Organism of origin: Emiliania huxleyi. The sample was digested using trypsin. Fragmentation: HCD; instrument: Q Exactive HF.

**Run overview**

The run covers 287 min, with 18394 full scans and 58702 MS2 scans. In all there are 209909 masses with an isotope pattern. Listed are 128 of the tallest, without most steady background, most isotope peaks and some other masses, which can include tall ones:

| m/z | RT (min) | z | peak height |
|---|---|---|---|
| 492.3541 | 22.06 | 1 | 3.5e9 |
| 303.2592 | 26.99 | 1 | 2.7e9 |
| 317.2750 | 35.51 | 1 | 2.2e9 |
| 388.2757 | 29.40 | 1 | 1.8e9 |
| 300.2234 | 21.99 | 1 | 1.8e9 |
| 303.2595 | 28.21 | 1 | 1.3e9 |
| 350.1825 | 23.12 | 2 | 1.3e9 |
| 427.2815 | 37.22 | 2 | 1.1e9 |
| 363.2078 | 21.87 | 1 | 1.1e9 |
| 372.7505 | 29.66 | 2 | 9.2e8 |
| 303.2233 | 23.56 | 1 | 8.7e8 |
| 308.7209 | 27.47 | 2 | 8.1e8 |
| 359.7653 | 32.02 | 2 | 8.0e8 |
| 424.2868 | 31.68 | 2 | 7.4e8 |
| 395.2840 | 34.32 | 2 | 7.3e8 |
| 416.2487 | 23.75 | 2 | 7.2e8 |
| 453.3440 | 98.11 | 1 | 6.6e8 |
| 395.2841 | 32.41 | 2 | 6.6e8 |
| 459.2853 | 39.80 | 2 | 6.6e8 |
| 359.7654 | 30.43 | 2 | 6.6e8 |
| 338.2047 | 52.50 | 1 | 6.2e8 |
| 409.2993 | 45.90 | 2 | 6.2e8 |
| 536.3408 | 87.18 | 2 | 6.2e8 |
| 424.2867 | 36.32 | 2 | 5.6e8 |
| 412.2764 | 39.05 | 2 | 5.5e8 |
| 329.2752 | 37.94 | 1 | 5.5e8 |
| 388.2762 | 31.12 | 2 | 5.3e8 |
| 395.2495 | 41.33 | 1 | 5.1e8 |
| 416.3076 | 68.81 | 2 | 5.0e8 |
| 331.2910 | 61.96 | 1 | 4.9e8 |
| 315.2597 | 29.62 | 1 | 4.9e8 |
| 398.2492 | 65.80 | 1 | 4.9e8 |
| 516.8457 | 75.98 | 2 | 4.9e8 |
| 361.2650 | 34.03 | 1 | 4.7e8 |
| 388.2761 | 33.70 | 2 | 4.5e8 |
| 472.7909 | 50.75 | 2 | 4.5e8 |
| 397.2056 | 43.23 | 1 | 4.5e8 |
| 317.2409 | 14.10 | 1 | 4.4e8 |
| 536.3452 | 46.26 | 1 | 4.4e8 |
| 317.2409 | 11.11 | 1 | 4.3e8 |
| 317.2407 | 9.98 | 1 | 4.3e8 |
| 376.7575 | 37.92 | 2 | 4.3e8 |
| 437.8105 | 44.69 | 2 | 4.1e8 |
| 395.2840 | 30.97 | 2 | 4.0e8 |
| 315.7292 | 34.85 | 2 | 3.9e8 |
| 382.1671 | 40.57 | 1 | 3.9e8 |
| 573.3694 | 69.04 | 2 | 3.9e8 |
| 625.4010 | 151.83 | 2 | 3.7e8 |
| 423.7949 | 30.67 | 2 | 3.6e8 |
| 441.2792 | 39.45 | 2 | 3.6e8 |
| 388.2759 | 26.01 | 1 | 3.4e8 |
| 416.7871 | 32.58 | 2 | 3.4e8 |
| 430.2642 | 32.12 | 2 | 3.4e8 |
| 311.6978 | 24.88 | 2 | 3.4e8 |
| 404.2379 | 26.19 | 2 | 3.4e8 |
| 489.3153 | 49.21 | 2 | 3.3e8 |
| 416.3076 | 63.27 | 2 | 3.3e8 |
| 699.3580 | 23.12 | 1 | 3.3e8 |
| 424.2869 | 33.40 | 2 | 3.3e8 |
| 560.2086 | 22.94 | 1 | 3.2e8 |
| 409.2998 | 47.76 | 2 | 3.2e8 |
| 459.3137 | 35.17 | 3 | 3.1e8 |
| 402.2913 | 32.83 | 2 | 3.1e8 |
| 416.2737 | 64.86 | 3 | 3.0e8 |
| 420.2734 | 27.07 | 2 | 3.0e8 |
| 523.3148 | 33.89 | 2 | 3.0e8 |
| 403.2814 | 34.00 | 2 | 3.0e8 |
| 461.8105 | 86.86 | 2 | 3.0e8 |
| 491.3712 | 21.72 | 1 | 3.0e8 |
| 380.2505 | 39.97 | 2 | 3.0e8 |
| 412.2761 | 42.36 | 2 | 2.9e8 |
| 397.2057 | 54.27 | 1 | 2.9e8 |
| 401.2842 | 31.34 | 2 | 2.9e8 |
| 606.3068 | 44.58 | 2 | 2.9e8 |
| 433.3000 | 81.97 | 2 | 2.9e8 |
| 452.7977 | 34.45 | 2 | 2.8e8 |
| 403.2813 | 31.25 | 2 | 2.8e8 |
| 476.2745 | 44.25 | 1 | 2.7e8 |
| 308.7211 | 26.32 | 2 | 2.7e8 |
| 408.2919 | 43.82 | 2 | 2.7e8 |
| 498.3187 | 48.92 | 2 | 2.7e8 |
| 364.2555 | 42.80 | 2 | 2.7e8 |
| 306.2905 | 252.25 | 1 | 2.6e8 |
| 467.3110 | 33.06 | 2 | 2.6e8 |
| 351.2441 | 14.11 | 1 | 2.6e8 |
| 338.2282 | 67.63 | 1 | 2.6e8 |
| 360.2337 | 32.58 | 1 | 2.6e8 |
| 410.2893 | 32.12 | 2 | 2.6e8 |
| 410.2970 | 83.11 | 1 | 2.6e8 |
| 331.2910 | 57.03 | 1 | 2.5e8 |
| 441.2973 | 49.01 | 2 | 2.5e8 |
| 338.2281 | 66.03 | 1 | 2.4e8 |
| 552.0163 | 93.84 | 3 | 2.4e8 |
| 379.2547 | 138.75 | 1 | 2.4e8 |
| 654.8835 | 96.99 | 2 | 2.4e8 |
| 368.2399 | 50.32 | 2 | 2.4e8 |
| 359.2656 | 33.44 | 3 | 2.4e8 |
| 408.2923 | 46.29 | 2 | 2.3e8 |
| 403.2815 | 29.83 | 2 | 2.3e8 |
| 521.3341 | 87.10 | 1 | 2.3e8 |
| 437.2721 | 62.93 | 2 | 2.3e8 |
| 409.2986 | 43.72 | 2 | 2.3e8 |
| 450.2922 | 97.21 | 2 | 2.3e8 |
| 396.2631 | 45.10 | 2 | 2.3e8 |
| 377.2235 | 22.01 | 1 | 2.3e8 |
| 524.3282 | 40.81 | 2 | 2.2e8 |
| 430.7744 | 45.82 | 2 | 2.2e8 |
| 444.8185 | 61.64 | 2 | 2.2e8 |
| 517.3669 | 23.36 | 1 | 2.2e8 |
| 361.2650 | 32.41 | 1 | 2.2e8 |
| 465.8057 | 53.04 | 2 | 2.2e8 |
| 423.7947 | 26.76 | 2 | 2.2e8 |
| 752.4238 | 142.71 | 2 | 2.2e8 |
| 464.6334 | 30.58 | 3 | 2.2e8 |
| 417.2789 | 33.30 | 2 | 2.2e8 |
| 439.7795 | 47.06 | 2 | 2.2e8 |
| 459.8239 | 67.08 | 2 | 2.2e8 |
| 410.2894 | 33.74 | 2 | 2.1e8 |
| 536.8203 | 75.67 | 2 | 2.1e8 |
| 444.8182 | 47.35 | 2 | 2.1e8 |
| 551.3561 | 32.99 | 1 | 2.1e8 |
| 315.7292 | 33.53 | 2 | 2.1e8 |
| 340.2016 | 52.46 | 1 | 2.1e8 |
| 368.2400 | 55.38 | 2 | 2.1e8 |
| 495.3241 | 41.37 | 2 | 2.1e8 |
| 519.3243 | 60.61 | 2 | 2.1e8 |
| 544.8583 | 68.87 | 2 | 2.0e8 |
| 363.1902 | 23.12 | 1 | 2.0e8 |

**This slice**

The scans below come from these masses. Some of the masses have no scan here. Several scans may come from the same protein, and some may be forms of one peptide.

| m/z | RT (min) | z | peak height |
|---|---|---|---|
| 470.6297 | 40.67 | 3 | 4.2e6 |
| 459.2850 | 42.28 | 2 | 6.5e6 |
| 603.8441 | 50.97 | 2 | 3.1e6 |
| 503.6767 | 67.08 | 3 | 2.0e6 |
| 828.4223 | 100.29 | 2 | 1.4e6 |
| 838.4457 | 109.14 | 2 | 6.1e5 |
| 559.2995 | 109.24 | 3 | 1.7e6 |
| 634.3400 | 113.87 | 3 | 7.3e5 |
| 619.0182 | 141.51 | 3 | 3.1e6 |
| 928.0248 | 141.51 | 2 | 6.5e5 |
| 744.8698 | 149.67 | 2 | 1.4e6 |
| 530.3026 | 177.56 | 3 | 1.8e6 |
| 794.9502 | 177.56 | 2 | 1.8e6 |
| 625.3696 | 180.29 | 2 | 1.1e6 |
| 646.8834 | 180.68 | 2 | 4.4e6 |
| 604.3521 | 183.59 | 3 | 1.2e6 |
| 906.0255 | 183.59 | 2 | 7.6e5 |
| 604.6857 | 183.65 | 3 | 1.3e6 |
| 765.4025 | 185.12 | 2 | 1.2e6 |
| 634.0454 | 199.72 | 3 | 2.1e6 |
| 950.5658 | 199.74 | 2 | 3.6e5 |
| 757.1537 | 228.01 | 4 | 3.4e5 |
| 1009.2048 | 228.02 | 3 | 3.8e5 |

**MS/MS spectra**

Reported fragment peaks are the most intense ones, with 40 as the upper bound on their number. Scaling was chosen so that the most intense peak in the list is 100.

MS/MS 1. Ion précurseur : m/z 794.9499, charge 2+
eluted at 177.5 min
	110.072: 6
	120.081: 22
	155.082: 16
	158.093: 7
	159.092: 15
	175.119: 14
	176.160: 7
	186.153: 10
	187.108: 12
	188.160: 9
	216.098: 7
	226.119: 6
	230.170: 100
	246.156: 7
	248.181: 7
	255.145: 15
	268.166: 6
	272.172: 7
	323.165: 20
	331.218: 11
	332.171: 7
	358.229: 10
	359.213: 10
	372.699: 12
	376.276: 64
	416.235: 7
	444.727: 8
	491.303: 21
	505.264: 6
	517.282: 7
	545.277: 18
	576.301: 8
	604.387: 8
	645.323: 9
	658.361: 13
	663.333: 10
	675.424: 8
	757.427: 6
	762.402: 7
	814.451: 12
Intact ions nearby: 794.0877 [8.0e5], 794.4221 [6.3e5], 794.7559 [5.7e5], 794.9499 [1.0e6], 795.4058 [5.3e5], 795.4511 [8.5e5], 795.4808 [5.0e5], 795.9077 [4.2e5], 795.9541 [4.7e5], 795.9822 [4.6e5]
Leading candidate: (tmt)-EGELVGFAATLPR, 0.99
From: aspartate--tRNA ligase (EMIHUDRAFT_415539, R1EM78)
Assignments: 120.081 = immonium F, 158.093 = y1-NH3, 175.119 = y1, 230.170 = intact tag, 255.145 = y2-NH3, 272.172 = y2, 331.218 = a1, 359.213 = b1, 416.235 = b2, 517.282 = a3, 545.277 = b3, 658.361 = b4, 757.427 = b5, 814.451 = b6
Apparently also in the isolation window: (tmt)-GAM(ox)ASVSGASDAVLQDALDK(tmt) (3+, m/z 794.09): 358.229 = b2, 376.276 = y1, 491.303 = y2, 505.264 = b3, 576.301 = b4, 604.387 = y3, 663.333 = b5, 675.424 = y4, 762.402 = b6

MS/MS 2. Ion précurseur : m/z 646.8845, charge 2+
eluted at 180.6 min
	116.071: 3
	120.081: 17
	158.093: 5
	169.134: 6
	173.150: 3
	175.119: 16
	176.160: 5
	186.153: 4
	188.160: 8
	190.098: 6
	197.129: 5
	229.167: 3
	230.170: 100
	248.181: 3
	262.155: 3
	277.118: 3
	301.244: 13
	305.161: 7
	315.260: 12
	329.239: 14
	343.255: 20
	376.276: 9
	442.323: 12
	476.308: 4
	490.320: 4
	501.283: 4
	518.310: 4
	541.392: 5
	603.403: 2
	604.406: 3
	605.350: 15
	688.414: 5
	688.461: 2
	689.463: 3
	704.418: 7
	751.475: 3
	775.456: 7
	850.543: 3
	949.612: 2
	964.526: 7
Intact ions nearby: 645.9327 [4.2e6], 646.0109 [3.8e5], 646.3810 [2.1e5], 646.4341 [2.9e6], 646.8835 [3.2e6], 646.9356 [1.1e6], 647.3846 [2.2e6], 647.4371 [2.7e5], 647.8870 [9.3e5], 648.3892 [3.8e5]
Leading candidate: (tmt)-VFEVAPVFR, 0.99
From: aspartate--tRNA ligase (EMIHUDRAFT_415539, R1EM78)
Assignments: 120.081 = immonium F, 158.093 = y1-NH3, 175.119 = y1, 230.170 = intact tag, 301.244 = a1, 305.161 = y2-NH3, 329.239 = b1, 476.308 = b2, 501.283 = y4-NH3, 518.310 = y4, 605.350 = b3, 688.414 = y6, 704.418 = b4, 775.456 = b5, 964.526 = y8

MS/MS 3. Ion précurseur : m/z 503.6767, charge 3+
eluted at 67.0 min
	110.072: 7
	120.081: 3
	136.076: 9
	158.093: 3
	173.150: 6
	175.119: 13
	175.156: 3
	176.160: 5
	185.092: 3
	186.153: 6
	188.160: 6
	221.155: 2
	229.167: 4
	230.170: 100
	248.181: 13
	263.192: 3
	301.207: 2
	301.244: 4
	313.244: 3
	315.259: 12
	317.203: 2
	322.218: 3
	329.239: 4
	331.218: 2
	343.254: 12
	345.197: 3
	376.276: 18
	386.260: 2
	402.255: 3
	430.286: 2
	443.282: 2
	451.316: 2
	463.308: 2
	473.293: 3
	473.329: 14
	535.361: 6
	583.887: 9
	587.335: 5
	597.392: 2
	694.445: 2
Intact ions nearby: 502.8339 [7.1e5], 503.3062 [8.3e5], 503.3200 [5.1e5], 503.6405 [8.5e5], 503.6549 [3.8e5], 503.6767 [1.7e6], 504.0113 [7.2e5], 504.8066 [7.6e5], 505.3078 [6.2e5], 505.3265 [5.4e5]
Leading candidate: (tmt)-LPPAAK(tmt)PK(tmt), 0.85
From: aspartate--tRNA ligase (EMIHUDRAFT_415539, R1EM78)
Assignments: 230.170 = intact tag, 315.259 = a1, 343.254 = b1, 376.276 = y1, 451.316 = y4++, 473.329 = y2, 535.361 = y6++, 583.887 = y7++, 597.392 = PAAK(tmt) internal, 694.445 = PPAAK(tmt) internal

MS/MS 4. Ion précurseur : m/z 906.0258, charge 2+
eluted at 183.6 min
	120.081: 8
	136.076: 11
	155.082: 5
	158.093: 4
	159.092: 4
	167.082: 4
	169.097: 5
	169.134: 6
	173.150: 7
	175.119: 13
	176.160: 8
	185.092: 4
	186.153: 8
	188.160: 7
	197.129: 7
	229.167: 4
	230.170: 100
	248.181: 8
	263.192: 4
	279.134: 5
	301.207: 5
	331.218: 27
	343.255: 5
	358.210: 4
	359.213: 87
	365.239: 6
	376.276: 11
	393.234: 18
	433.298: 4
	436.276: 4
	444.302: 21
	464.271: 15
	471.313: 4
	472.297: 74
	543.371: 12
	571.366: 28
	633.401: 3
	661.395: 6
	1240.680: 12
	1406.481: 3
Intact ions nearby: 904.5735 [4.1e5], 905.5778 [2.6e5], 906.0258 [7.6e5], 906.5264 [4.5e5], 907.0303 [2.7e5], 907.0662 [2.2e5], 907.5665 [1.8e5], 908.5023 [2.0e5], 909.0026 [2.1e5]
Leading candidate: (tmt)-ELVPSLAGQQVWVR, 0.90
From: aspartate--tRNA ligase (EMIHUDRAFT_415539, R1EM78)
Assignments: 158.093 = y1-NH3, 159.092 = immonium W, 167.082 = PS-H2O internal, 169.134 = VP-CO internal, 175.119 = y1, 185.092 = PS internal, 197.129 = VP internal, 230.170 = intact tag, 331.218 = a1, 359.213 = b1, 444.302 = a2, 472.297 = b2, 543.371 = a3, 571.366 = b3, 1240.680 = y11

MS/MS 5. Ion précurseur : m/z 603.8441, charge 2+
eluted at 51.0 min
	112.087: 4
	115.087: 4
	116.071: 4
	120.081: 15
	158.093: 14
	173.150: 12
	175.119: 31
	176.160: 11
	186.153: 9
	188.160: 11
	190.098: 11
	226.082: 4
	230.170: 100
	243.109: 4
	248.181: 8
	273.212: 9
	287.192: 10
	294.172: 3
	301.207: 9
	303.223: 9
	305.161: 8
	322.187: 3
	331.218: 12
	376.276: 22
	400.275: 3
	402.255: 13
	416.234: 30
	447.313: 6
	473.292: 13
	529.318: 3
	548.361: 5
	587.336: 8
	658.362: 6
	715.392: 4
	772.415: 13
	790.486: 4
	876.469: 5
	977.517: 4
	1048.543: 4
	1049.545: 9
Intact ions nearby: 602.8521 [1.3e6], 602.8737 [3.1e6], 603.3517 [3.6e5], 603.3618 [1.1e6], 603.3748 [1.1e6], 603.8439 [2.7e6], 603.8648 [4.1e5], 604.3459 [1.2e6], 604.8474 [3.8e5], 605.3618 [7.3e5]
Leading candidate: (tmt)-TAANQGIFR, 0.99
From: aspartate--tRNA ligase (EMIHUDRAFT_415539, R1EM78)
Assignments: 112.087 = immonium R-NH3, 120.081 = immonium F, 158.093 = y1-NH3, 175.119 = y1, 230.170 = intact tag, 303.223 = a1, 305.161 = y2-NH3, 322.187 = y2, 331.218 = b1, 402.255 = b2, 473.292 = b3, 587.336 = b4, 715.392 = b5, 772.415 = b6, 876.469 = y8

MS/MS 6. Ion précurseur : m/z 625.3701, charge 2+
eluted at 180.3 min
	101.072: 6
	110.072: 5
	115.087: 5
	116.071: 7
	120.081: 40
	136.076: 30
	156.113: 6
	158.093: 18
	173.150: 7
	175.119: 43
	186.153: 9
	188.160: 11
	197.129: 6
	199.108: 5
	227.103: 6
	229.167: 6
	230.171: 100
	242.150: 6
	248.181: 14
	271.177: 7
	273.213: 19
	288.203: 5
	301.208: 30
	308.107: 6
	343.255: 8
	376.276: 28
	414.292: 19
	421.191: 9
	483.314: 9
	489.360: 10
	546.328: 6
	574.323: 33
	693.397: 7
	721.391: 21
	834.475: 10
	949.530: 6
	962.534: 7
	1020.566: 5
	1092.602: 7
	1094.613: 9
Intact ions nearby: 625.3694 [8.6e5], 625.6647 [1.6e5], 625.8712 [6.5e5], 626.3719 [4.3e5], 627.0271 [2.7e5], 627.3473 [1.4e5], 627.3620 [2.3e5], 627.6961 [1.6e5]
Leading candidate: (tmt)-ALC(cam)FLQLR, 0.99
From: aspartate--tRNA ligase (EMIHUDRAFT_415539, R1EM78)
Assignments: 101.072 = immonium Q, 120.081 = immonium F, 158.093 = y1-NH3, 175.119 = y1, 230.171 = intact tag, 242.150 = LQ internal, 271.177 = y2-NH3, 273.213 = a1, 288.203 = y2, 301.208 = b1, 308.107 = C(cam)F internal, 414.292 = b2, 421.191 = LC(cam)F internal, 546.328 = a3, 574.323 = b3, 693.397 = a4, 721.391 = b4, 834.475 = b5, 949.530 = y7, 962.534 = b6

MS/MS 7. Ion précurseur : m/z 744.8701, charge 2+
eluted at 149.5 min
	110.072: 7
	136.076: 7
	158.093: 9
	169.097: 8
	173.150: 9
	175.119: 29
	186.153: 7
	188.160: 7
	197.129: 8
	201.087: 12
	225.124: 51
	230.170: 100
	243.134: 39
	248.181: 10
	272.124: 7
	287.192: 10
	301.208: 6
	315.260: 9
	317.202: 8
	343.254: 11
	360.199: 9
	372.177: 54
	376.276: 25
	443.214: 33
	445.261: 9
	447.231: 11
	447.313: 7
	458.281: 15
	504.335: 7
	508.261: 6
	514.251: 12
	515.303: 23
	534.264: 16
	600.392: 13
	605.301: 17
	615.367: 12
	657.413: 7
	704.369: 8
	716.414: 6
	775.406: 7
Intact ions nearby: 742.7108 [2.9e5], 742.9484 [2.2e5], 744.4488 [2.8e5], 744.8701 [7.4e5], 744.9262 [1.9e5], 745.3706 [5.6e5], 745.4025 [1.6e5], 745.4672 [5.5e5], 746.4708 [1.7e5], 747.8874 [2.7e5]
Leading candidate: (ac)-SIEAAEAAVASSGQR, 0.99
From: aspartate--tRNA ligase (EMIHUDRAFT_415539, R1EM78)
Assignments: 158.093 = y1-NH3, 175.119 = y1, 201.087 = EA internal, 225.124 = b2-H2O, 243.134 = b2, 272.124 = EAA internal, 360.199 = y3, 372.177 = b3, 443.214 = b4, 447.231 = y4, 514.251 = b5, 534.264 = y5, 605.301 = y6, 704.369 = y7, 775.406 = y8

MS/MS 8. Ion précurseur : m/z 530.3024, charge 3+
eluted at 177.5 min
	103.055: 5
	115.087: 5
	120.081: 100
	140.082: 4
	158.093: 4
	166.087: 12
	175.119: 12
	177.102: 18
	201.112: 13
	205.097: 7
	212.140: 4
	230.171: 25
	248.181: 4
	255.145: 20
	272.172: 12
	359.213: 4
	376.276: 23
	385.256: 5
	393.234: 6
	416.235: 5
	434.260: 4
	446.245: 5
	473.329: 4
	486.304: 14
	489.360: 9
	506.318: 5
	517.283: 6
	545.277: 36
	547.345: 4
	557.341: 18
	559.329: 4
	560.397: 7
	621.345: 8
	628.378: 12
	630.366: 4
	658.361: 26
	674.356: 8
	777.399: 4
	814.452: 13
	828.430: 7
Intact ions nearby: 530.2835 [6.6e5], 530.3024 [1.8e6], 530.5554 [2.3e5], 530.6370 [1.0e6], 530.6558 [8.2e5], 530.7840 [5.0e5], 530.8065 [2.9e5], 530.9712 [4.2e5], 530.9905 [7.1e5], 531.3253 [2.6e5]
Same neutral mass as scan 1, at another charge and at about the same time. Shared peaks include that scan's b1, b2, b3, b4, b6, y1 and y2.
Leading candidate: (tmt)-EGELVGFAATLPR, 0.99
From: aspartate--tRNA ligase (EMIHUDRAFT_415539, R1EM78)
Assignments: 120.081 = immonium F, 158.093 = y1-NH3, 175.119 = y1, 177.102 = GF-CO internal, 205.097 = GF internal, 230.171 = intact tag, 255.145 = y2-NH3, 272.172 = y2, 359.213 = b1, 385.256 = y3, 416.235 = b2, 486.304 = y4, 517.283 = a3, 545.277 = b3, 557.341 = y5, 628.378 = y6, 630.366 = a4, 658.361 = b4, 814.452 = b6

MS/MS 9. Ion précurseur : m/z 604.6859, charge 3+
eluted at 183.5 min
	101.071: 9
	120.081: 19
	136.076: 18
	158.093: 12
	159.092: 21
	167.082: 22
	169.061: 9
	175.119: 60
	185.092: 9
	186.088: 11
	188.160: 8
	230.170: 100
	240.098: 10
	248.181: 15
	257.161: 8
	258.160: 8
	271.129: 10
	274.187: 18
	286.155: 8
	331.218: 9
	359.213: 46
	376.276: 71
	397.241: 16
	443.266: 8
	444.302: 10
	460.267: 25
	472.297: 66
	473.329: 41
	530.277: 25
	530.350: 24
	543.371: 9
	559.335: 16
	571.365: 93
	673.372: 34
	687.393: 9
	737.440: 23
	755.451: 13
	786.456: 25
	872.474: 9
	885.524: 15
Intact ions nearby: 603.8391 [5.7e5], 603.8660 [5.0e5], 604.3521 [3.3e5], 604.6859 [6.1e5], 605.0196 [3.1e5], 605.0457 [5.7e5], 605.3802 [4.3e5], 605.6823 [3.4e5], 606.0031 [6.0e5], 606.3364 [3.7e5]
Leading candidate: (tmt)-ELVPSLAGQQVWVR with an M+1 precursor, 0.99
From: aspartate--tRNA ligase (EMIHUDRAFT_415539, R1EM78)
Assignments: 101.071 = immonium Q, 158.093 = y1-NH3, 159.092 = immonium W, 167.082 = PS-H2O internal, 175.119 = y1, 185.092 = PS internal, 186.088 = GQ internal, 230.170 = intact tag, 257.161 = y2-NH3, 258.160 = VW-CO internal, 274.187 = y2, 286.155 = VW internal, 331.218 = a1, 359.213 = b1, 444.302 = a2, 460.267 = y3, 472.297 = b2, 543.371 = a3, 559.335 = y4, 571.365 = b3, 687.393 = y5, 737.440 = b5-H2O, 755.451 = b5, 872.474 = y7

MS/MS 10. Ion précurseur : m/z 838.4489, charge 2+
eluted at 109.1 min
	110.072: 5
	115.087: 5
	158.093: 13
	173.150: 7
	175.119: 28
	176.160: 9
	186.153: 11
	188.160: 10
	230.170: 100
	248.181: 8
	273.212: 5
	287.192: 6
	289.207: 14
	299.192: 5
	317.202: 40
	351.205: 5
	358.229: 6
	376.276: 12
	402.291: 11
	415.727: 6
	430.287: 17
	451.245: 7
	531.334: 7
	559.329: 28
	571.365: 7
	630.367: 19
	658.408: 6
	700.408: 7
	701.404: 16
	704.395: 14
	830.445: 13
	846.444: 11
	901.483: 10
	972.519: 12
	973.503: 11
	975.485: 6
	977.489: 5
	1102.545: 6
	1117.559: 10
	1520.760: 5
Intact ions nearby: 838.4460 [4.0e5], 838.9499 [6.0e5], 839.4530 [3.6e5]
Compared with scan 7, this peptide measures about 187.16 Da heavier. Shared peaks include scan 7's y1. Moved by the same mass: scan 7's b2 to 430.287, b3 to 559.329, b4 to 630.367, b5 to 701.404.
Leading candidate: (tmt)-SIEAAEAAVASSGQR, 0.99
From: aspartate--tRNA ligase (EMIHUDRAFT_415539, R1EM78)
Assignments: 158.093 = y1-NH3, 175.119 = y1, 230.170 = intact tag, 289.207 = a1, 317.202 = b1, 402.291 = a2, 430.287 = b2, 531.334 = a3, 559.329 = b3, 630.367 = b4, 701.404 = b5, 830.445 = b6, 846.444 = y9, 901.483 = b7, 972.519 = b8, 975.485 = y10, 1117.559 = y12

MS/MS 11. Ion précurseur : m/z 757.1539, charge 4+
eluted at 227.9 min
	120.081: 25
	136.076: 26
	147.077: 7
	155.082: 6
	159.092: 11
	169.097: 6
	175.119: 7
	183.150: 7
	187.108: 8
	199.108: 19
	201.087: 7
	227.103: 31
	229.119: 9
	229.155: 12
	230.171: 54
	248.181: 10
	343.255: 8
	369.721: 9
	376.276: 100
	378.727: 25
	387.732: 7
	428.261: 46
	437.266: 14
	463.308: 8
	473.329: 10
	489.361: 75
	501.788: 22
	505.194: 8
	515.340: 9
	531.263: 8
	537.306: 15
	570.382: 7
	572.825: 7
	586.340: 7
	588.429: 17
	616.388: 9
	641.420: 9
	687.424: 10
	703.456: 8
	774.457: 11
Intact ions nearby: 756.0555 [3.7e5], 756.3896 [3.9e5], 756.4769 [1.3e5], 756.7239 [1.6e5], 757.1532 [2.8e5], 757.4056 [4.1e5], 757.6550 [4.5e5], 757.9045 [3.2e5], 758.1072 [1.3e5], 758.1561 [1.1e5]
Leading candidate: (tmt)-ATLTASVEAALASC(cam)AEGTPEYDVLK(tmt), 0.90
From: aspartate--tRNA ligase (EMIHUDRAFT_415539, R1EM78)
Assignments: 136.076 = immonium Y, 230.171 = intact tag, 376.276 = y1, 489.361 = y2, 505.194 = PEYD internal, 515.340 = b3, 588.429 = y3, 616.388 = b4, 687.424 = b5, 703.456 = y4, 774.457 = b6

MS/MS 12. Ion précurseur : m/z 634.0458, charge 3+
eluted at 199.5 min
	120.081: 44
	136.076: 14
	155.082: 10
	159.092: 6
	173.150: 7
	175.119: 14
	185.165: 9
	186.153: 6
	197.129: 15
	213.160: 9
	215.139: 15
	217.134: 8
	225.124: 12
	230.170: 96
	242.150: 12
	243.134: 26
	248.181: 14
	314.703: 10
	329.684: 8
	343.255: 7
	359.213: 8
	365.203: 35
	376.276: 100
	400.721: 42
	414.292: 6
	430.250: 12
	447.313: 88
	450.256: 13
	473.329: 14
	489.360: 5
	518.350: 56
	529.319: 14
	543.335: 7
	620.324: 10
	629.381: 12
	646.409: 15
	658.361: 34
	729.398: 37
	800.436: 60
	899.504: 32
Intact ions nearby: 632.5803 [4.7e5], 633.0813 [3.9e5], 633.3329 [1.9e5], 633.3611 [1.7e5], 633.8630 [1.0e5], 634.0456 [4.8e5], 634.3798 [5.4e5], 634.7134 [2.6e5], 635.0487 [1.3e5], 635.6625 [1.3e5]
Leading candidate: (tmt)-EAVEAAVLELQAAK(tmt), 0.99
From: aspartate--tRNA ligase (EMIHUDRAFT_415539, R1EM78)
Assignments: 185.165 = VL-CO internal, 213.160 = VL internal, 215.139 = LE-CO internal, 225.124 = LE-H2O internal, 230.170 = intact tag, 242.150 = LQ internal, 243.134 = LE internal, 359.213 = b1, 376.276 = y1, 430.250 = b2, 447.313 = y2, 518.350 = y3, 529.319 = b3, 629.381 = y4-NH3, 646.409 = y4, 658.361 = b4, 729.398 = b5, 800.436 = b6, 899.504 = b7

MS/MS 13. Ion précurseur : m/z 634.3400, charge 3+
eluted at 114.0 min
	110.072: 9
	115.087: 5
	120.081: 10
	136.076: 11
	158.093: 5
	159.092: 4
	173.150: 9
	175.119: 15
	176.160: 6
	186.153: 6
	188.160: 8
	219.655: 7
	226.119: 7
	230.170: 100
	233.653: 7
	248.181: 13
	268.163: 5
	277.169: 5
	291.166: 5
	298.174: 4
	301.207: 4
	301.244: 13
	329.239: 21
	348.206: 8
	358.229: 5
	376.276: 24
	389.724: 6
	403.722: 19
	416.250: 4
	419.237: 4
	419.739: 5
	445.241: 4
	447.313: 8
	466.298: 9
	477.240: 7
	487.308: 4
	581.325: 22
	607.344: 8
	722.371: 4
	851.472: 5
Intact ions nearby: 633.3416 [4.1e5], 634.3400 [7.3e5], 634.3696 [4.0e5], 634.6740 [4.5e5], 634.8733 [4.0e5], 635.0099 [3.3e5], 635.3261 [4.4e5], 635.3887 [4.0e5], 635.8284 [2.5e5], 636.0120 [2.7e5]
Leading candidate: (tmt)-VHDPQM(ox)LLDC(cam)AK(tmt), 0.99
From: aspartate--tRNA ligase (EMIHUDRAFT_415539, R1EM78)
Assignments: 110.072 = immonium H, 230.170 = intact tag, 233.653 = b2++, 291.166 = b3++, 301.244 = a1, 329.239 = b1, 376.276 = y1, 403.722 = b5++, 447.313 = y2, 466.298 = b2, 477.240 = b6++, 581.325 = b3, 607.344 = y3, 722.371 = y4

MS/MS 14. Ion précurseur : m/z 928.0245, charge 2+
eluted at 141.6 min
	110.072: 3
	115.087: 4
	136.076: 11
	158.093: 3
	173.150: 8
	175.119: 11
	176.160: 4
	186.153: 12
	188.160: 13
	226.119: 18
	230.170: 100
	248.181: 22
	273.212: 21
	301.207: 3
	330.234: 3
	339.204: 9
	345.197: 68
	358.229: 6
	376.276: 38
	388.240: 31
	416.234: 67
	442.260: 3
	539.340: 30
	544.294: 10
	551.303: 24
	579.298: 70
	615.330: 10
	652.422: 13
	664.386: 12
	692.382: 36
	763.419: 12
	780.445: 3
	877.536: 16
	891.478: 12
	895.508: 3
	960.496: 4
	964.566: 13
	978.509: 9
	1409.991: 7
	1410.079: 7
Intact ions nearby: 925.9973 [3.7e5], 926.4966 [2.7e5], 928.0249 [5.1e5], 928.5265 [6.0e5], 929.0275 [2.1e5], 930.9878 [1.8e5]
Leading candidate: (tmt)-DAYLAQSPQLYK(tmt), 0.99
From: aspartate--tRNA ligase (EMIHUDRAFT_415539, R1EM78)
Assignments: 136.076 = immonium Y, 226.119 = PQ internal, 230.170 = intact tag, 339.204 = PQL internal, 345.197 = b1, 376.276 = y1, 388.240 = a2, 416.234 = b2, 539.340 = y2, 551.303 = a3, 579.298 = b3, 652.422 = y3, 664.386 = a4, 692.382 = b4, 763.419 = b5, 877.536 = y5, 891.478 = b6, 960.496 = b7-H2O, 964.566 = y6, 978.509 = b7

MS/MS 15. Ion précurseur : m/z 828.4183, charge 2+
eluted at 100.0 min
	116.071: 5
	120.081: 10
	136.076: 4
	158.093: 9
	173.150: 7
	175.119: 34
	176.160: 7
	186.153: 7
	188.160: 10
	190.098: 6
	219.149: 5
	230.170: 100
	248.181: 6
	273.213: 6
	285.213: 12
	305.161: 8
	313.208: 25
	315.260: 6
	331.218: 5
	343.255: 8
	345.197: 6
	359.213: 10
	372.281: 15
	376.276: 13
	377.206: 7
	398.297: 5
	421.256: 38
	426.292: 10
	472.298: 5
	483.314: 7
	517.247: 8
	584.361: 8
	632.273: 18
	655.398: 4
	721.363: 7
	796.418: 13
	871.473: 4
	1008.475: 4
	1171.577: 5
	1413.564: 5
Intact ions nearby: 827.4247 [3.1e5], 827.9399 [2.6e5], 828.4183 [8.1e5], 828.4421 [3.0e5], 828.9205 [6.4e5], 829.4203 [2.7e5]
Leading candidate: (tmt)-M(ox)IGTASEGGADVFR, 0.90
From: aspartate--tRNA ligase (EMIHUDRAFT_415539, R1EM78)
Assignments: 120.081 = immonium F, 158.093 = y1-NH3, 175.119 = y1, 230.170 = intact tag, 305.161 = y2-NH3, 377.206 = b1, 421.256 = y3, 426.292 = b2-CH4SO, 483.314 = b3-CH4SO, 584.361 = b4-CH4SO, 655.398 = b5-CH4SO, 721.363 = y7, 796.418 = prec-CH4SO++, 871.473 = b7-CH4SO, 1008.475 = y10, 1171.577 = b11-CH4SO

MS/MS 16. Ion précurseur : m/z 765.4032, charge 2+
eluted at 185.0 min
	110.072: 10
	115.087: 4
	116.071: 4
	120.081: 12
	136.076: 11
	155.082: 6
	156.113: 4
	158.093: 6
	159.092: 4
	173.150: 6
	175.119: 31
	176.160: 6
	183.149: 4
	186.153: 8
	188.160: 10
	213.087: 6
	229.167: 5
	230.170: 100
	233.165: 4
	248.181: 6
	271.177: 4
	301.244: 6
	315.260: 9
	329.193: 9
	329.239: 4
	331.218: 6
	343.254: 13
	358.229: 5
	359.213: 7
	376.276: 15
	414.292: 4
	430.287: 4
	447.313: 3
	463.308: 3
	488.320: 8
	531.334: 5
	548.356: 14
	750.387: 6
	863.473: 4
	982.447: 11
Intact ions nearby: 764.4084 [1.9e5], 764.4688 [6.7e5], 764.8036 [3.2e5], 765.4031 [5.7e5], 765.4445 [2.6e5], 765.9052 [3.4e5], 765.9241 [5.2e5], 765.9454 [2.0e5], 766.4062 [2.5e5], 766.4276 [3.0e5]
Leading candidate: (tmt)-WSNSYDIFIR, 0.60
From: a variant or close relative of aspartate--tRNA ligase (EMIHUDRAFT_415539, R1EM78), if the peptide is right
Assignments: 120.081 = immonium F, 136.076 = immonium Y, 158.093 = y1-NH3, 159.092 = immonium W, 175.119 = y1, 230.170 = intact tag, 271.177 = y2-NH3, 531.334 = y4-NH3, 548.356 = y4, 982.447 = b6

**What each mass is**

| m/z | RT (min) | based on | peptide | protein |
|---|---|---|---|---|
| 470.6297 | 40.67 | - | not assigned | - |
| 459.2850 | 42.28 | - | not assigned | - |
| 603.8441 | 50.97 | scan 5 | (tmt)-TAANQGIFR | aspartate--tRNA ligase (R1EM78) |
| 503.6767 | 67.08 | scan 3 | (tmt)-LPPAAK(tmt)PK(tmt) | aspartate--tRNA ligase (R1EM78) |
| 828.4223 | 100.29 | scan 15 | (tmt)-M(ox)IGTASEGGADVFR | aspartate--tRNA ligase (R1EM78) |
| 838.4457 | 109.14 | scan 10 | (tmt)-SIEAAEAAVASSGQR | aspartate--tRNA ligase (R1EM78) |
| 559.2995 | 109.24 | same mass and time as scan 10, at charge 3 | (tmt)-SIEAAEAAVASSGQR | aspartate--tRNA ligase (R1EM78) |
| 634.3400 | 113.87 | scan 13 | (tmt)-VHDPQM(ox)LLDC(cam)AK(tmt) | aspartate--tRNA ligase (R1EM78) |
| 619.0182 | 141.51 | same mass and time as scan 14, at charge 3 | (tmt)-DAYLAQSPQLYK(tmt) | aspartate--tRNA ligase (R1EM78) |
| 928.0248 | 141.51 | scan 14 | (tmt)-DAYLAQSPQLYK(tmt) | aspartate--tRNA ligase (R1EM78) |
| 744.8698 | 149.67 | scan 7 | (ac)-SIEAAEAAVASSGQR | aspartate--tRNA ligase (R1EM78) |
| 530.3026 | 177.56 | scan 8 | (tmt)-EGELVGFAATLPR | aspartate--tRNA ligase (R1EM78) |
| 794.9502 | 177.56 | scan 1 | (tmt)-EGELVGFAATLPR | aspartate--tRNA ligase (R1EM78) |
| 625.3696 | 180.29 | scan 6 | (tmt)-ALC(cam)FLQLR | aspartate--tRNA ligase (R1EM78) |
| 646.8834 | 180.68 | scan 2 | (tmt)-VFEVAPVFR | aspartate--tRNA ligase (R1EM78) |
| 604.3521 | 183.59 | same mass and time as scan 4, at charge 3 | (tmt)-ELVPSLAGQQVWVR | aspartate--tRNA ligase (R1EM78) |
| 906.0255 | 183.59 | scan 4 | (tmt)-ELVPSLAGQQVWVR | aspartate--tRNA ligase (R1EM78) |
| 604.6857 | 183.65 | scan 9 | (tmt)-ELVPSLAGQQVWVR with an M+1 precursor | aspartate--tRNA ligase (R1EM78) |
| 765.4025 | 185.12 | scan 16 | (tmt)-WSNSYDIFIR (uncertain) | a variant or close relative of aspartate--tRNA ligase (R1EM78), if the peptide is right |
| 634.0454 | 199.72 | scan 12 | (tmt)-EAVEAAVLELQAAK(tmt) | aspartate--tRNA ligase (R1EM78) |
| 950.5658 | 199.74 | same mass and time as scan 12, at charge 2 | (tmt)-EAVEAAVLELQAAK(tmt) | aspartate--tRNA ligase (R1EM78) |
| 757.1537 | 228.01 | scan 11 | (tmt)-ATLTASVEAALASC(cam)AEGTPEYDVLK(tmt) | aspartate--tRNA ligase (R1EM78) |
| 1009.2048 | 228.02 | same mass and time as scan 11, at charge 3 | (tmt)-ATLTASVEAALASC(cam)AEGTPEYDVLK(tmt) | aspartate--tRNA ligase (R1EM78) |

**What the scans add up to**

- Scans 1, 2, 3, 4, 5, 6, 7, 8, 9, 10, 11, 12, 13, 14 and 15: 12 peptides of aspartate--tRNA ligase (EMIHUDRAFT_415539, R1EM78). These scans cover residues 2-16, 28-66, 69-76, 151-164, 176-183, 197-209, 289-297, 323-336, 343-354, 365-373 and 579-590 of its 648 residues. Scan 16 may belong here too.